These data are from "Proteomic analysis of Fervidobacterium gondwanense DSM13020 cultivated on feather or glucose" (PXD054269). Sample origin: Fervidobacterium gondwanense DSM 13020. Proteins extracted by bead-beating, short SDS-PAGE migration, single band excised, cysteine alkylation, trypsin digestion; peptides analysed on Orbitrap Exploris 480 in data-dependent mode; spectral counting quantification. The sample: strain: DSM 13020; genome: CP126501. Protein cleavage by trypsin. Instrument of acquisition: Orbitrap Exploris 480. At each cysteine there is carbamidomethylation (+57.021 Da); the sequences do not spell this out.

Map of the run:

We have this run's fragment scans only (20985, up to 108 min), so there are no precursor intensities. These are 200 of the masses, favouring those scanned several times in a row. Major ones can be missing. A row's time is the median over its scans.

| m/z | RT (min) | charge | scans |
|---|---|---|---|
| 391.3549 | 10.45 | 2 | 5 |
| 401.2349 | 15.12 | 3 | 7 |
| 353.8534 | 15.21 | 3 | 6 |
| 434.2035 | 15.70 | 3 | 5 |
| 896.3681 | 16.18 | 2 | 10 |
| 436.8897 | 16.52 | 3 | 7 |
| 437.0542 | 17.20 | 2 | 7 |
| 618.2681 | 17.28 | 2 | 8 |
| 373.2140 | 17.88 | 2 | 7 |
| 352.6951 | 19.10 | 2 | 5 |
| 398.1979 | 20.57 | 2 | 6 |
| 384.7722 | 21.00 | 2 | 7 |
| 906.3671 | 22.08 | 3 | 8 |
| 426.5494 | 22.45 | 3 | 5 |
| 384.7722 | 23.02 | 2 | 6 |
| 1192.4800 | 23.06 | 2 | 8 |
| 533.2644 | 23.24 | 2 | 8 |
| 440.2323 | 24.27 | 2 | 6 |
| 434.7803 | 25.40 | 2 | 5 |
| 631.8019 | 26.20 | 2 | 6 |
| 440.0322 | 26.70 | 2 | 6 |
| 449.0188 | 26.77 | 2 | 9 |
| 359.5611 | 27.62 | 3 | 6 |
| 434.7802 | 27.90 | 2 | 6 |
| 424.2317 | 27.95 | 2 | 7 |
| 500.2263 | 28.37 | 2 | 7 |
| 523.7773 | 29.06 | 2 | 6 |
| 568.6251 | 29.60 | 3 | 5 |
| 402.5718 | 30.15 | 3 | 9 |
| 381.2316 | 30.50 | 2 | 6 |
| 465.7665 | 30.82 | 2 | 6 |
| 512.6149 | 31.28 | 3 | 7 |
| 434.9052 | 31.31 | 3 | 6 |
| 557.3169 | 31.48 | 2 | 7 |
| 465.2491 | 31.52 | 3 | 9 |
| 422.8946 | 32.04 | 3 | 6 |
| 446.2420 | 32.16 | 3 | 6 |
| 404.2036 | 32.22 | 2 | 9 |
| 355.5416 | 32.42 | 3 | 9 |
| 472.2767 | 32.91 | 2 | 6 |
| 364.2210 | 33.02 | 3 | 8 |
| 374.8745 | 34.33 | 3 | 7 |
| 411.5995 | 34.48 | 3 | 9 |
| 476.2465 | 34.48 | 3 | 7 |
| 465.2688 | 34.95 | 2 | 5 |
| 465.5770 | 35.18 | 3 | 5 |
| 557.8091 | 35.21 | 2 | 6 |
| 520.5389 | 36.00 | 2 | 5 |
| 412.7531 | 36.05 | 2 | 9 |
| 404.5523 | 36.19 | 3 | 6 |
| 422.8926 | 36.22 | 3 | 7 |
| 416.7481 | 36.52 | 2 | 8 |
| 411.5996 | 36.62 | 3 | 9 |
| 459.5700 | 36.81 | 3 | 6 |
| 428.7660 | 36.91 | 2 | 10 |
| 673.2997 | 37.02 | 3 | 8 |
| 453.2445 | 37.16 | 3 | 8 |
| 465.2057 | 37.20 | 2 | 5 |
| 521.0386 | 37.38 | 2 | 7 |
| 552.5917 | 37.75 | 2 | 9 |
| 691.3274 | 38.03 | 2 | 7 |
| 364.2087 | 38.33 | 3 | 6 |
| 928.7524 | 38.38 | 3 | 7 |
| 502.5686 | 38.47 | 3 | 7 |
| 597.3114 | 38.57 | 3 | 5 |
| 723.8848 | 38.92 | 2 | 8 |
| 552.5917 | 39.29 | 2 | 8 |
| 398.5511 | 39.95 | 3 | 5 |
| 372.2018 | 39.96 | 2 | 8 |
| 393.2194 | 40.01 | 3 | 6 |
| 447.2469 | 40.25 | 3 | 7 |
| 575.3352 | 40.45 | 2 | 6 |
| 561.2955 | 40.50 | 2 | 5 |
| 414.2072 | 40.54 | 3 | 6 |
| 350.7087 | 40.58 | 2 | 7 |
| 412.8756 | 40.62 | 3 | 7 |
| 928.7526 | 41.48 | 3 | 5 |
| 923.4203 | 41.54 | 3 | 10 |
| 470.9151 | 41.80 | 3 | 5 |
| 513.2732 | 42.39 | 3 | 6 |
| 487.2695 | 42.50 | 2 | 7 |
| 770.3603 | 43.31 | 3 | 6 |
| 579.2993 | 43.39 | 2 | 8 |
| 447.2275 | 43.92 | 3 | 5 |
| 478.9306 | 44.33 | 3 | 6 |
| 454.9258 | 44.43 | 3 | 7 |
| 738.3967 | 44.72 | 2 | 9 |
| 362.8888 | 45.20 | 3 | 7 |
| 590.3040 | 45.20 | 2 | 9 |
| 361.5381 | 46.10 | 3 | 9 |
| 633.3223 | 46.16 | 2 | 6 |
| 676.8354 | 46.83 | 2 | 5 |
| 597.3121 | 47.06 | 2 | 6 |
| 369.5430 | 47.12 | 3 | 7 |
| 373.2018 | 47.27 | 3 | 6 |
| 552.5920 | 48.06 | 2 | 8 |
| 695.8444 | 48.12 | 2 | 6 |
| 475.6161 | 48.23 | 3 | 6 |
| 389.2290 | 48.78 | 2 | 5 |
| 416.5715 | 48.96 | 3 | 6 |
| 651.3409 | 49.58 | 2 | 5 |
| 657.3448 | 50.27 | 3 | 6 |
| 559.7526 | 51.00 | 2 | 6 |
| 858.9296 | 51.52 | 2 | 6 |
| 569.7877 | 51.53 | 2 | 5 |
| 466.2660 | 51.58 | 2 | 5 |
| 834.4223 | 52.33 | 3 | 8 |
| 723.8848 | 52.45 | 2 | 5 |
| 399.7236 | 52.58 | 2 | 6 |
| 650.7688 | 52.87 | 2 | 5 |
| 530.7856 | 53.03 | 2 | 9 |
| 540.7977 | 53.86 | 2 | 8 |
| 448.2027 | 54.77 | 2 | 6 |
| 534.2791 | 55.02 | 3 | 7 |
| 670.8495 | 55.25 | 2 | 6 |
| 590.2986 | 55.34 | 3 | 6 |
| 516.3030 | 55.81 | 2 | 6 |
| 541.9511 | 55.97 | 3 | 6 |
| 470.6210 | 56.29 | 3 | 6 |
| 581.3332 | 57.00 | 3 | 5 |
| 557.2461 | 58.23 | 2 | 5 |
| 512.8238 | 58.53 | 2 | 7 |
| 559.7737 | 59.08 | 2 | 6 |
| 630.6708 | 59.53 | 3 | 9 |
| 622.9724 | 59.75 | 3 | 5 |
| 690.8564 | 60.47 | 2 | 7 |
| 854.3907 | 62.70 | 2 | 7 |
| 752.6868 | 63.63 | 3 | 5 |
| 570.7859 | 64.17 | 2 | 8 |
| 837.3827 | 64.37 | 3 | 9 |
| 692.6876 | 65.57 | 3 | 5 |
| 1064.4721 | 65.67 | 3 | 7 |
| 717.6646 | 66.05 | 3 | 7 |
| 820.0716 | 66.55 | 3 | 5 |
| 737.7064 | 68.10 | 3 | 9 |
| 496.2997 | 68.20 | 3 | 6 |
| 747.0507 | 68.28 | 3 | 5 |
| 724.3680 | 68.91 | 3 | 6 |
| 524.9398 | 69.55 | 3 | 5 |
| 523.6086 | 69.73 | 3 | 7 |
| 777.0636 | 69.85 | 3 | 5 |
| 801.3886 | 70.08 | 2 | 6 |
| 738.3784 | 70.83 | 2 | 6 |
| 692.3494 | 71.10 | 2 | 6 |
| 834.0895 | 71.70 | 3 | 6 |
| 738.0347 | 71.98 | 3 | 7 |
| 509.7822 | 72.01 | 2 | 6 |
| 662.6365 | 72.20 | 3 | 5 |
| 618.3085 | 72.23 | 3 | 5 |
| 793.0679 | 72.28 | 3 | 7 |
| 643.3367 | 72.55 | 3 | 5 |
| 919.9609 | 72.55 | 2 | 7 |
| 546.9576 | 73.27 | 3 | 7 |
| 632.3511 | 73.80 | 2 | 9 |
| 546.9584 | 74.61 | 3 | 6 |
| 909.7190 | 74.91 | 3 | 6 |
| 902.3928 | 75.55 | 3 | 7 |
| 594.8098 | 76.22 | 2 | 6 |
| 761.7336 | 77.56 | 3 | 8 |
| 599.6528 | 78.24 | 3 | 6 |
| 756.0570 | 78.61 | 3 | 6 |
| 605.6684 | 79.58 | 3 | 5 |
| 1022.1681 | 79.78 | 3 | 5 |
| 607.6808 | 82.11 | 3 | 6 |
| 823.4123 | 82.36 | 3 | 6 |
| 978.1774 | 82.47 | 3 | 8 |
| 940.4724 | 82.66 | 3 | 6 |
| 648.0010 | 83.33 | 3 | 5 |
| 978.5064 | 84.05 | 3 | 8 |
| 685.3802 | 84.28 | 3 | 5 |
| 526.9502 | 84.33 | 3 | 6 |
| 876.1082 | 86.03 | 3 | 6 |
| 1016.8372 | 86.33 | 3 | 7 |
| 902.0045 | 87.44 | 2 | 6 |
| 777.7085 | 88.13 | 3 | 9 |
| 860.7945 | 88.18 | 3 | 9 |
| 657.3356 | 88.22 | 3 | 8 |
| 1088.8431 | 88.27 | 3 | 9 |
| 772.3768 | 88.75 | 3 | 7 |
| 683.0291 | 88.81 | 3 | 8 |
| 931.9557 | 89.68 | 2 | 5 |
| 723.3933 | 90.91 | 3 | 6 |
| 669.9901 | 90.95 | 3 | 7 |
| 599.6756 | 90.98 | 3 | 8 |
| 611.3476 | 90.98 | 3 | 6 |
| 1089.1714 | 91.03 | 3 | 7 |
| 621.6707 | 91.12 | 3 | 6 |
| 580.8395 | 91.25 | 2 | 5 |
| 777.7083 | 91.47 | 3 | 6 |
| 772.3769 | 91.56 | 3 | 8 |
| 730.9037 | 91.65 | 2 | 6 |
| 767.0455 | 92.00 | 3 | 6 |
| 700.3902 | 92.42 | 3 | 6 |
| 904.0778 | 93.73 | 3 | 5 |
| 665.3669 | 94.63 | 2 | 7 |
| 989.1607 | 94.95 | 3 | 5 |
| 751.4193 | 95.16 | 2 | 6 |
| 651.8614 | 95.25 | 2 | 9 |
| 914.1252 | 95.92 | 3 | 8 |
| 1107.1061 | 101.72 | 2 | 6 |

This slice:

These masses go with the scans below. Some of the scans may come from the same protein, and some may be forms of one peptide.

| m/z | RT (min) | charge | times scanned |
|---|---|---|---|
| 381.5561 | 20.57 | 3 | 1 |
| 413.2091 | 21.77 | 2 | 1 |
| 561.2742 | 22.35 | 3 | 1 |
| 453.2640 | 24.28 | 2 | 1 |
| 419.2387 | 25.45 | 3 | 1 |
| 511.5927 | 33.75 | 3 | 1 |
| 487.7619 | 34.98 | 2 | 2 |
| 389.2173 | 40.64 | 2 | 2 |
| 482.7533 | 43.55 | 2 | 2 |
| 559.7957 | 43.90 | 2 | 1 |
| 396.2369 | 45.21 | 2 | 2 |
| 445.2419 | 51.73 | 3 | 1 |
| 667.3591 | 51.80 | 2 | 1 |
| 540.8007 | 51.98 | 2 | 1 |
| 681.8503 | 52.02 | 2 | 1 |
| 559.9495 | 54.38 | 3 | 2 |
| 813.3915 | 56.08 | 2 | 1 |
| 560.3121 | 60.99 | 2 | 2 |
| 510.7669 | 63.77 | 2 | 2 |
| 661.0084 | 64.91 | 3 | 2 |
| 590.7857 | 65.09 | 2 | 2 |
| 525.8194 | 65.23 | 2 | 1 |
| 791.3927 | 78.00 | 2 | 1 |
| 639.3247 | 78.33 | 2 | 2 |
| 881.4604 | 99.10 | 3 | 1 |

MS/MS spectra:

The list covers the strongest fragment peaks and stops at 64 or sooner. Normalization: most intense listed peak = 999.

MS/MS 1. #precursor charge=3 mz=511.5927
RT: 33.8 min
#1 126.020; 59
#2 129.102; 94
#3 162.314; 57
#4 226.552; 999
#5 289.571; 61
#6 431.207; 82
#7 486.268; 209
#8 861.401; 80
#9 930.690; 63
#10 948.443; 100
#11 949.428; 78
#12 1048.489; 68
Ion assignments:
861.401	y7
431.207	y7++
948.443	y8
486.268	b5
129.102	y1-H2O
Assignment: SKGNVVSPDEMIEK
Conf.: tentative
Source protein: Leucine--tRNA ligase (leuS, A0A1M7RUM5), if the peptide is right

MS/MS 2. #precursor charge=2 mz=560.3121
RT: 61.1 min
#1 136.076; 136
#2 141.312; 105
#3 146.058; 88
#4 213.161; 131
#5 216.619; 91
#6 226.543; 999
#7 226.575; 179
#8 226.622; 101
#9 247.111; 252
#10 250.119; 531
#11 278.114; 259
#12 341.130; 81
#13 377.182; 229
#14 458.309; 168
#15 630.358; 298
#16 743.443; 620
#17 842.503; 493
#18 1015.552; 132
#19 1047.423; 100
Ion assignments:
458.309	y4
630.358	y6
743.443	y7
842.503	y8
278.114	b2
377.182	b3
250.119	a2
213.161	int(VI)
136.076	imm. Y
Assignment: NYVIGDIVAR
Conf.: fairly confident
Source protein: Leucine--tRNA ligase (leuS, A0A1M7RUM5)

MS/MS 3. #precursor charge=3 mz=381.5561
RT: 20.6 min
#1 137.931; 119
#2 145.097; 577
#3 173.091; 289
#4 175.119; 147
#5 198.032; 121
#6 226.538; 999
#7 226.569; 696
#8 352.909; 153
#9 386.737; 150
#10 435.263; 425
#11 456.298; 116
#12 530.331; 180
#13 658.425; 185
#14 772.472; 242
Ion assignments:
175.119	y1
530.331	y4
658.425	y5
772.472	y6
386.737	y6++
435.263	y7++
173.091	b2
145.097	a2
Assignment: TATPNKELLR
Conf.: confident
Source protein: Leucine--tRNA ligase (leuS, A0A1M7RUM5)

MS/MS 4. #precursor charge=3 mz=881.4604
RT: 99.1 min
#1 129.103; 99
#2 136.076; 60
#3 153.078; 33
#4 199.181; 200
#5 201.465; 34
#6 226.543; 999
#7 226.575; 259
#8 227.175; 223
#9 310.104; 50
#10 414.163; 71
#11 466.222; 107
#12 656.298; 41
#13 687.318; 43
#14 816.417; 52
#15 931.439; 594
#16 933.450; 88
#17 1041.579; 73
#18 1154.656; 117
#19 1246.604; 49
Ion assignments:
931.439	y8
466.222	y8++
227.175	b2
1041.579	b9
1154.656	b10
129.103	y1-H2O
199.181	a2
414.163	int(PSND)
Assignment: LLISDELEKLLEESVPSNDIEEK
Conf.: tentative
Source protein: Metal-dependent carboxypeptidase (SAMN02745226_00632, A0A1M7S860), if the peptide is right

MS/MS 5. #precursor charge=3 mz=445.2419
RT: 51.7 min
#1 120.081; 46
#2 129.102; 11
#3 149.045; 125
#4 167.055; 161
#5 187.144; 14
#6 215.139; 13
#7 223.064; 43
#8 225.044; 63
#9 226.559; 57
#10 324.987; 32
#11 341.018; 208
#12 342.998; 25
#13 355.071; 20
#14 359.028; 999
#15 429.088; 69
Ion assignments:
129.102	y1-H2O
120.081	imm. F
Assignment: FEIERDLINGK
Conf.: tentative
Source protein: Metal-dependent carboxypeptidase (SAMN02745226_00632, A0A1M7S860), if the peptide is right

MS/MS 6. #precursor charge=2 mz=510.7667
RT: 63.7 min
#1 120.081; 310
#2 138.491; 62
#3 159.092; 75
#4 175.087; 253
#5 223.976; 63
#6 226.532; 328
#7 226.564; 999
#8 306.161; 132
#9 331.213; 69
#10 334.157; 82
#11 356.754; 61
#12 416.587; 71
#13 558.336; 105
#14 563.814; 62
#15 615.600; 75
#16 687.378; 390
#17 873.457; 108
Ion assignments:
331.213	y3
558.336	y5
687.378	y6
873.457	y7
334.157	b2
306.161	a2
120.081	imm. F
159.092	imm. W
Assignment: FWENIVGR
Conf.: confident
Source protein: Metal-dependent carboxypeptidase (SAMN02745226_00632, A0A1M7S860)

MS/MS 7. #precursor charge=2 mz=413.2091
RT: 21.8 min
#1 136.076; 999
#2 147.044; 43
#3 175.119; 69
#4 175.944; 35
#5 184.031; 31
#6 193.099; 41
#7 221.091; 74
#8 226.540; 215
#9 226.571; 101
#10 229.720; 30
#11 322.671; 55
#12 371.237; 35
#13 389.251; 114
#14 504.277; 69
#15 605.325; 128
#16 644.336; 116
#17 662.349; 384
Ion assignments:
175.119	y1
389.251	y3
504.277	y4
605.325	y5
662.349	y6
221.091	b2
371.237	y3-H2O
644.336	y6-H2O
322.671	y6-H2O++
193.099	a2
136.076	imm. Y
Assignment: YGTDTLR
Conf.: confident
Source protein: Leucine--tRNA ligase (leuS, A0A1M7RUM5)

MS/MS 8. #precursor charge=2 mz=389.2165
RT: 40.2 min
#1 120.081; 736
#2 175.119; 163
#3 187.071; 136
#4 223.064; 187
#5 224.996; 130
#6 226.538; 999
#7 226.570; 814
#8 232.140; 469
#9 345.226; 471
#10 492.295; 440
Ion assignments:
175.119	y1
232.140	y2
345.226	y3
492.295	y4
187.071	b2
120.081	imm. F
Assignment: EGVFLGR
Conf.: confident
Source protein: Leucine--tRNA ligase (leuS, A0A1M7RUM5)

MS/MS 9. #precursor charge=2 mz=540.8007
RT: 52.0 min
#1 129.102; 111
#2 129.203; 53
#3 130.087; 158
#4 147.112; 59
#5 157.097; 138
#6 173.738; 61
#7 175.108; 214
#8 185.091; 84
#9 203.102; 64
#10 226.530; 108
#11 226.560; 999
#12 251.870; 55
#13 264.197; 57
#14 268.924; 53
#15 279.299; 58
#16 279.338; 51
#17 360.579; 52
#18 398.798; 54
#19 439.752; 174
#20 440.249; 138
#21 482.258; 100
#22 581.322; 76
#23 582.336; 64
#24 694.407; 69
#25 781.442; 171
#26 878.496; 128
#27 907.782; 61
Ion assignments:
147.112	y1
482.258	y4
581.322	y5
694.407	y6
781.442	y7
878.496	y8
439.752	y8++
203.102	b2
129.102	y1-H2O
130.087	y1-NH3
185.091	b2-H2O
175.108	a2
Assignment: TTPSIVSFTK
Conf.: confident
Source protein: Chaperone protein DnaK (dnaK, A0A1M7SUU0)

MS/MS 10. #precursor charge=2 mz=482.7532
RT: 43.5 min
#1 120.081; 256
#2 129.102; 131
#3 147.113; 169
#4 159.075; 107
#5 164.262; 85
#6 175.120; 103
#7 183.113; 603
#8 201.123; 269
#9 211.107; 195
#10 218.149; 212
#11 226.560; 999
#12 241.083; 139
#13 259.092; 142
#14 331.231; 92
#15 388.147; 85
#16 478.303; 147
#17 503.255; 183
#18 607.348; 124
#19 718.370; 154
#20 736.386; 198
Ion assignments:
147.113	y1
218.149	y2
331.231	y3
478.303	y4
607.348	y5
736.386	y6
129.102	y1-H2O
718.370	y6-H2O
211.107	b2-H2O
201.123	a2
241.083	int(EE-H2O)
259.092	int(EE)
120.081	imm. F
Assignment: EVEEFLAK
Conf.: confident
Source protein: Leucine--tRNA ligase (leuS, A0A1M7RUM5)

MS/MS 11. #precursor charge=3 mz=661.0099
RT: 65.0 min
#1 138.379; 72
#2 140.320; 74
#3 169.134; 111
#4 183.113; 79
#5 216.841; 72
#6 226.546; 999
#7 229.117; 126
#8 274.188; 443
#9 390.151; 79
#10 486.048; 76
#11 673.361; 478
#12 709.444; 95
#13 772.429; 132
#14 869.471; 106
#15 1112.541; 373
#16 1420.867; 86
Ion assignments:
274.188	y2
673.361	y6
772.429	y7
869.471	y8
229.117	b2
1112.541	b10
Assignment: LDVSTHPFTNPVGLNDVR
Conf.: fairly confident
Source protein: Metal-dependent carboxypeptidase (SAMN02745226_00632, A0A1M7S860)

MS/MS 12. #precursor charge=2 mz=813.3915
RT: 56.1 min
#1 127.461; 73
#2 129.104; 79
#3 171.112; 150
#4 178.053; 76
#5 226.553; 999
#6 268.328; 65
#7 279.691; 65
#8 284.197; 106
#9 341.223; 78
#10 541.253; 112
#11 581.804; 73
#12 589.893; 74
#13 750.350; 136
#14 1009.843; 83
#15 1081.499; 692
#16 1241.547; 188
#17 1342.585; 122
Ion assignments:
750.350	y6
1081.499	y9
541.253	y9++
1241.547	y10
1342.585	y11
171.112	b2
284.197	b3
Assignment: AVITCPAYFNDAQR
Conf.: fairly confident
Source protein: Chaperone protein DnaK (dnaK, A0A1M7SUU0)

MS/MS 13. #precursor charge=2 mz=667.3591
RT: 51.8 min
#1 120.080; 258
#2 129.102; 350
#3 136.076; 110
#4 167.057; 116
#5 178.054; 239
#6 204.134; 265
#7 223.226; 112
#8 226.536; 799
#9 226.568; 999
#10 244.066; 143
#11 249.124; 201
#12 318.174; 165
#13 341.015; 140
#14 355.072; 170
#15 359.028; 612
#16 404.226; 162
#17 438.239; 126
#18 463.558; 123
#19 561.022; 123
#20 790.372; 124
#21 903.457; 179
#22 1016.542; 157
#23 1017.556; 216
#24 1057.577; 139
Ion assignments:
204.134	y2
318.174	y3
790.372	b6
903.457	b7
1016.542	b8
129.102	y1-H2O
249.124	a2
120.080	imm. F
Assignment: FEIERDLINGK
Conf.: fairly confident
Source protein: Metal-dependent carboxypeptidase (SAMN02745226_00632, A0A1M7S860)

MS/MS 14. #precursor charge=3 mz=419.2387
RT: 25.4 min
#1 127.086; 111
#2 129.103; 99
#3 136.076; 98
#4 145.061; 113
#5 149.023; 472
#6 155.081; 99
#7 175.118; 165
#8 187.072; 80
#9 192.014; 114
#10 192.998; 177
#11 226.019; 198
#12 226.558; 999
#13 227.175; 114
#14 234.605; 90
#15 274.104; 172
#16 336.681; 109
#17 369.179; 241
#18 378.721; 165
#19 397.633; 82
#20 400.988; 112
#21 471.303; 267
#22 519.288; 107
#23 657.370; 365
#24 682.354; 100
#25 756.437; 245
Ion assignments:
175.118	y1
471.303	y4
657.370	y6
756.437	y7
378.721	y7++
145.061	b2
274.104	b3
369.179	b4-H2O
Assignment: SGEILVGEPAKR
Conf.: confident
Source protein: Chaperone protein DnaK (dnaK, A0A1M7SUU0)

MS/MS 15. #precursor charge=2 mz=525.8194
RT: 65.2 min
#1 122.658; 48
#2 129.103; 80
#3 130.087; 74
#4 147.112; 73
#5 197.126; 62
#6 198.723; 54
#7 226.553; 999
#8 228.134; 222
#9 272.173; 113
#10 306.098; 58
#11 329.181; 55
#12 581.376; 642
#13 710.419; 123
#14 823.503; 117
Ion assignments:
272.173	y2
581.376	y5
710.419	y6
823.503	y7
228.134	b3
Assignment: GGLLEPVIPR
Conf.: fairly confident
Source protein: Chaperone protein DnaK (dnaK, A0A1M7SUU0)

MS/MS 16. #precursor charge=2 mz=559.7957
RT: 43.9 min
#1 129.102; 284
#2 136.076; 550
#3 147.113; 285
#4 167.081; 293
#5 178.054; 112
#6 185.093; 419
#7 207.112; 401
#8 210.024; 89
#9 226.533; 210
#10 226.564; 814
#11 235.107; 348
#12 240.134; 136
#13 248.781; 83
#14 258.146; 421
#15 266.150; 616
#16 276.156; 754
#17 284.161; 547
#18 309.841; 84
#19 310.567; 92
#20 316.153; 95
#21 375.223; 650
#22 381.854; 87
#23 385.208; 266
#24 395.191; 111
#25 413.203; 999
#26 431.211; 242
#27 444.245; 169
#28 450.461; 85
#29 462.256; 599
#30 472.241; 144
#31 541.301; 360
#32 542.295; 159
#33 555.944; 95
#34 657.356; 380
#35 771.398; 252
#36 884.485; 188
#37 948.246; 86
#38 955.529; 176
Ion assignments:
147.113	y1
276.156	y2
657.356	y6
771.398	y7
884.485	y8
955.529	y9
235.107	b2
129.102	y1-H2O
258.146	y2-H2O
316.153	y3-NH3
542.295	y5-H2O
207.112	a2
136.076	imm. Y
Assignment: YAINPLNGEK
Conf.: confident
Source protein: Leucine--tRNA ligase (leuS, A0A1M7RUM5)

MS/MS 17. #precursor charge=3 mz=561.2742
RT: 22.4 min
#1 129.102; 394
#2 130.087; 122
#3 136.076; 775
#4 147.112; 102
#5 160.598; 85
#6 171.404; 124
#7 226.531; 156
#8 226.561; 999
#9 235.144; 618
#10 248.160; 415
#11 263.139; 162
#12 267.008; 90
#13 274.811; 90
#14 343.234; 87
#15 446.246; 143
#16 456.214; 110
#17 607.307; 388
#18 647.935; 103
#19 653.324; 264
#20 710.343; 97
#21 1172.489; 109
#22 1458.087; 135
Ion assignments:
147.112	y1
248.160	y2
607.307	y5
653.324	y11++
710.343	y12++
263.139	b2
129.102	y1-H2O
130.087	y1-NH3
235.144	a2
136.076	imm. Y
Assignment: YVNPKDDDKPFDTK
Conf.: fairly confident
Source protein: Leucine--tRNA ligase (leuS, A0A1M7RUM5)

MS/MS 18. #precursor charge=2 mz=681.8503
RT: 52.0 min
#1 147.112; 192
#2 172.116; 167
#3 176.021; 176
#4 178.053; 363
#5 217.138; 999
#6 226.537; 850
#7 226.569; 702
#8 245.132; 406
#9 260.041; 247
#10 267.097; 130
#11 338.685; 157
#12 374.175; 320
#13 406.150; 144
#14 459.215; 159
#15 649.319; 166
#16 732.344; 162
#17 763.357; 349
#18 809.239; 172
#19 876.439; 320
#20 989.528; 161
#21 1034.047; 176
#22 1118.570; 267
Ion assignments:
147.112	y1
649.319	y7
763.357	y8
876.439	y9
989.528	y10
1118.570	y11
245.132	b2
374.175	b3
217.138	a2
Assignment: MIELINSEGAGTK
Conf.: confident
Source protein: Leucine--tRNA ligase (leuS, A0A1M7RUM5)

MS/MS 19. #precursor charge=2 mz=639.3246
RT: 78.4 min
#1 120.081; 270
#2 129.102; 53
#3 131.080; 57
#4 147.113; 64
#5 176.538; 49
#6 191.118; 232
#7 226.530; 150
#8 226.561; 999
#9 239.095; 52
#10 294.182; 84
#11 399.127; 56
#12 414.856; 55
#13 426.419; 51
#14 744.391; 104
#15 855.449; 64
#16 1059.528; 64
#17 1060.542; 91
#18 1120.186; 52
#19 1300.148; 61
Ion assignments:
147.113	y1
294.182	y2
744.391	y6
1059.528	y9
129.102	y1-H2O
191.118	a2
120.081	imm. F
Assignment: AFSDISTYVFK
Conf.: fairly confident
Source protein: Metal-dependent carboxypeptidase (SAMN02745226_00632, A0A1M7S860)

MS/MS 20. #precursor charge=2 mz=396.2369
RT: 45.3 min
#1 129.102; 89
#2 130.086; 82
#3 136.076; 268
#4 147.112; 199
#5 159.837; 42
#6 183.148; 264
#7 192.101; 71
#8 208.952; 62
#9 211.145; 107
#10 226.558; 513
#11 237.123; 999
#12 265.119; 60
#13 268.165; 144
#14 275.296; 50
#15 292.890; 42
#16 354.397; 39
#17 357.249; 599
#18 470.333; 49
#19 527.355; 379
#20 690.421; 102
Ion assignments:
147.112	y1
357.249	y3
470.333	y4
527.355	y5
690.421	y6
265.119	b2
129.102	y1-H2O
130.086	y1-NH3
237.123	a2
183.148	int(LP-CO)
211.145	int(LP)
268.165	int(GLP)
136.076	imm. Y
Assignment: TYGLPIK
Conf.: confident
Source protein: Leucine--tRNA ligase (leuS, A0A1M7RUM5)

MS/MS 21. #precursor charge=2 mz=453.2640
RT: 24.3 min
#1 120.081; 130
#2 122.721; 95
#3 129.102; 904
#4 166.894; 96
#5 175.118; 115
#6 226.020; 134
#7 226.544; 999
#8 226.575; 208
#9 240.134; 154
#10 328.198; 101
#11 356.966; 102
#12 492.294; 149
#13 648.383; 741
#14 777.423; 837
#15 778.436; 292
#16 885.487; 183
Ion assignments:
175.118	y1
492.294	y4
648.383	y6
777.423	y7
328.198	y3-NH3
240.134	b2-H2O
120.081	imm. F
Assignment: KEGVFLGR
Conf.: confident
Source protein: Leucine--tRNA ligase (leuS, A0A1M7RUM5)

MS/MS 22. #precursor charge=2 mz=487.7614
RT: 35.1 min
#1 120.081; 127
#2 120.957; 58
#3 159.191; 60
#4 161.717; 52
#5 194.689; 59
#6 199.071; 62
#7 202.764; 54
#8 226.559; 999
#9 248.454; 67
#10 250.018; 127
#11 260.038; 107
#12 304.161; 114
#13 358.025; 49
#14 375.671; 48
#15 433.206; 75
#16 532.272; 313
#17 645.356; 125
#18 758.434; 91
Ion assignments:
304.161	y2
433.206	y3
532.272	y4
645.356	y5
758.434	y6
199.071	b2-H2O
Assignment: ESLIVEER
Conf.: confident
Source protein: Leucine--tRNA ligase (leuS, A0A1M7RUM5)

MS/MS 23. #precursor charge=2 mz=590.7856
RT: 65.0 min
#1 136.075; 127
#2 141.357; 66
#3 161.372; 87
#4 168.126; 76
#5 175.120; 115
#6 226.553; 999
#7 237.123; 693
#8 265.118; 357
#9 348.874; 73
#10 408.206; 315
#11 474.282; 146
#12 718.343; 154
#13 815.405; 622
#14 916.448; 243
Ion assignments:
175.120	y1
474.282	y3
815.405	y6
408.206	y6++
916.448	y7
265.118	b2
237.123	a2
136.075	imm. Y
Assignment: TYTPEDLWR
Conf.: confident
Source protein: Metal-dependent carboxypeptidase (SAMN02745226_00632, A0A1M7S860)

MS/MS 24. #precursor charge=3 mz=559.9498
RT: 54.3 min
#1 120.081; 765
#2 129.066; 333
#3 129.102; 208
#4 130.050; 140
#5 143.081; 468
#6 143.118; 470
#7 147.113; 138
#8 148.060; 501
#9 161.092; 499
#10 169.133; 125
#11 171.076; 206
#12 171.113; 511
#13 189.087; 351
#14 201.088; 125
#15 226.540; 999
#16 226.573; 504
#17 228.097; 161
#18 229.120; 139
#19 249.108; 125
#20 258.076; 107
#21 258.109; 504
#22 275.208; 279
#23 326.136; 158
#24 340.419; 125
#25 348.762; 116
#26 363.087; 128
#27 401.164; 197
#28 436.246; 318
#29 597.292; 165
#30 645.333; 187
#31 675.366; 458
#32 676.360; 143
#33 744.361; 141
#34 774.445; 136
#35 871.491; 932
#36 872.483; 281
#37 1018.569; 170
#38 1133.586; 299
Ion assignments:
147.113	y1
275.208	y2
675.366	y6
871.491	y8
436.246	y8++
1133.586	y10
189.087	b2
129.102	y1-H2O
171.076	b2-H2O
228.097	b3-H2O
161.092	a2
129.066	int(GA)
143.118	int(GL-CO)
171.113	int(GL)
201.088	int(AE)
229.120	int(EV)
258.109	int(GAE)
597.292	int(PVDGLD)
120.081	imm. F
Assignment: STGAEVDFPVDGLDKK
Conf.: confident
Source protein: Leucine--tRNA ligase (leuS, A0A1M7RUM5)

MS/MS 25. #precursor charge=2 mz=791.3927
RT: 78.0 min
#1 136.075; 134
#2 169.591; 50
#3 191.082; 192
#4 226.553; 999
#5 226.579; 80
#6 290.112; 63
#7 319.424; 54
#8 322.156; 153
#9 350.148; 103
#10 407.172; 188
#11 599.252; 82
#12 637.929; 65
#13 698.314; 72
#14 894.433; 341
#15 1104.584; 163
Ion assignments:
599.252	y4
698.314	y5
894.433	y7
1104.584	y9
350.148	b2
407.172	b3
322.156	a2
136.075	imm. Y
Assignment: YWGAPIPVVYCEK
Conf.: confident
Source protein: Leucine--tRNA ligase (leuS, A0A1M7RUM5)

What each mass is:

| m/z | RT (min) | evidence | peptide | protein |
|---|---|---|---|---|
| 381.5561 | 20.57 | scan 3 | TATPNKELLR | leuS |
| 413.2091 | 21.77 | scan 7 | YGTDTLR | leuS |
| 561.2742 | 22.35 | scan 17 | YVNPKDDDKPFDTK | leuS |
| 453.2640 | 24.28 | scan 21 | KEGVFLGR | leuS |
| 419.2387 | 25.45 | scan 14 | SGEILVGEPAKR | dnaK |
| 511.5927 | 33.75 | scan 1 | SKGNVVSPDEMIEK (uncertain) | leuS, if the peptide is right |
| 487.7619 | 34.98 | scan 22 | ESLIVEER | leuS |
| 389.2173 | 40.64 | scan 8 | EGVFLGR | leuS |
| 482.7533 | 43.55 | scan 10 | EVEEFLAK | leuS |
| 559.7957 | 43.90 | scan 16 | YAINPLNGEK | leuS |
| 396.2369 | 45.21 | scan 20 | TYGLPIK | leuS |
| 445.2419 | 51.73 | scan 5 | FEIERDLINGK (uncertain) | Metal-dependent carboxypeptidase (A0A1M7S860), if the peptide is right |
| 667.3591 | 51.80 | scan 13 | FEIERDLINGK | Metal-dependent carboxypeptidase (A0A1M7S860) |
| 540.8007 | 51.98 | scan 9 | TTPSIVSFTK | dnaK |
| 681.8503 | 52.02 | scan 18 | MIELINSEGAGTK | leuS |
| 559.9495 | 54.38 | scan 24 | STGAEVDFPVDGLDKK | leuS |
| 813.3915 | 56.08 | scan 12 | AVITCPAYFNDAQR | dnaK |
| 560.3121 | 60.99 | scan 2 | NYVIGDIVAR | leuS |
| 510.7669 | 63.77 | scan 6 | FWENIVGR | Metal-dependent carboxypeptidase (A0A1M7S860) |
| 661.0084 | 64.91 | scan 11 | LDVSTHPFTNPVGLNDVR | Metal-dependent carboxypeptidase (A0A1M7S860) |
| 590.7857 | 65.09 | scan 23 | TYTPEDLWR | Metal-dependent carboxypeptidase (A0A1M7S860) |
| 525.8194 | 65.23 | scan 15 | GGLLEPVIPR | dnaK |
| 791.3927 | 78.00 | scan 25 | YWGAPIPVVYCEK | leuS |
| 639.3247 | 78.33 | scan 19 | AFSDISTYVFK | Metal-dependent carboxypeptidase (A0A1M7S860) |
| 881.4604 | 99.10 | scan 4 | LLISDELEKLLEESVPSNDIEEK (uncertain) | Metal-dependent carboxypeptidase (A0A1M7S860), if the peptide is right |

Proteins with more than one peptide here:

- Scans 2, 3, 7, 8, 10, 16, 17, 18, 20, 21, 22, 24 and 25: 13 peptides of Leucine--tRNA ligase (leuS, A0A1M7RUM5). These scans cover residues 54-63, 226-241, 278-285, 301-318, 352-358, 427-439, 506-519, 596-602, 639-651, 702-711 and 739-746 of its 818 residues. Scan 1 may belong here too.
- Scans 6, 11, 13, 19 and 23: 5 peptides of Metal-dependent carboxypeptidase (SAMN02745226_00632, A0A1M7S860). These scans cover residues 43-53, 220-237, 291-298, 319-327 and 354-364 of its 492 residues. Scans 4 and 5 may belong here too.
- Scans 9, 12, 14 and 15: 4 peptides of Chaperone protein DnaK (dnaK, A0A1M7SUU0). These scans cover residues 39-60, 118-131 and 385-394 of its 596 residues.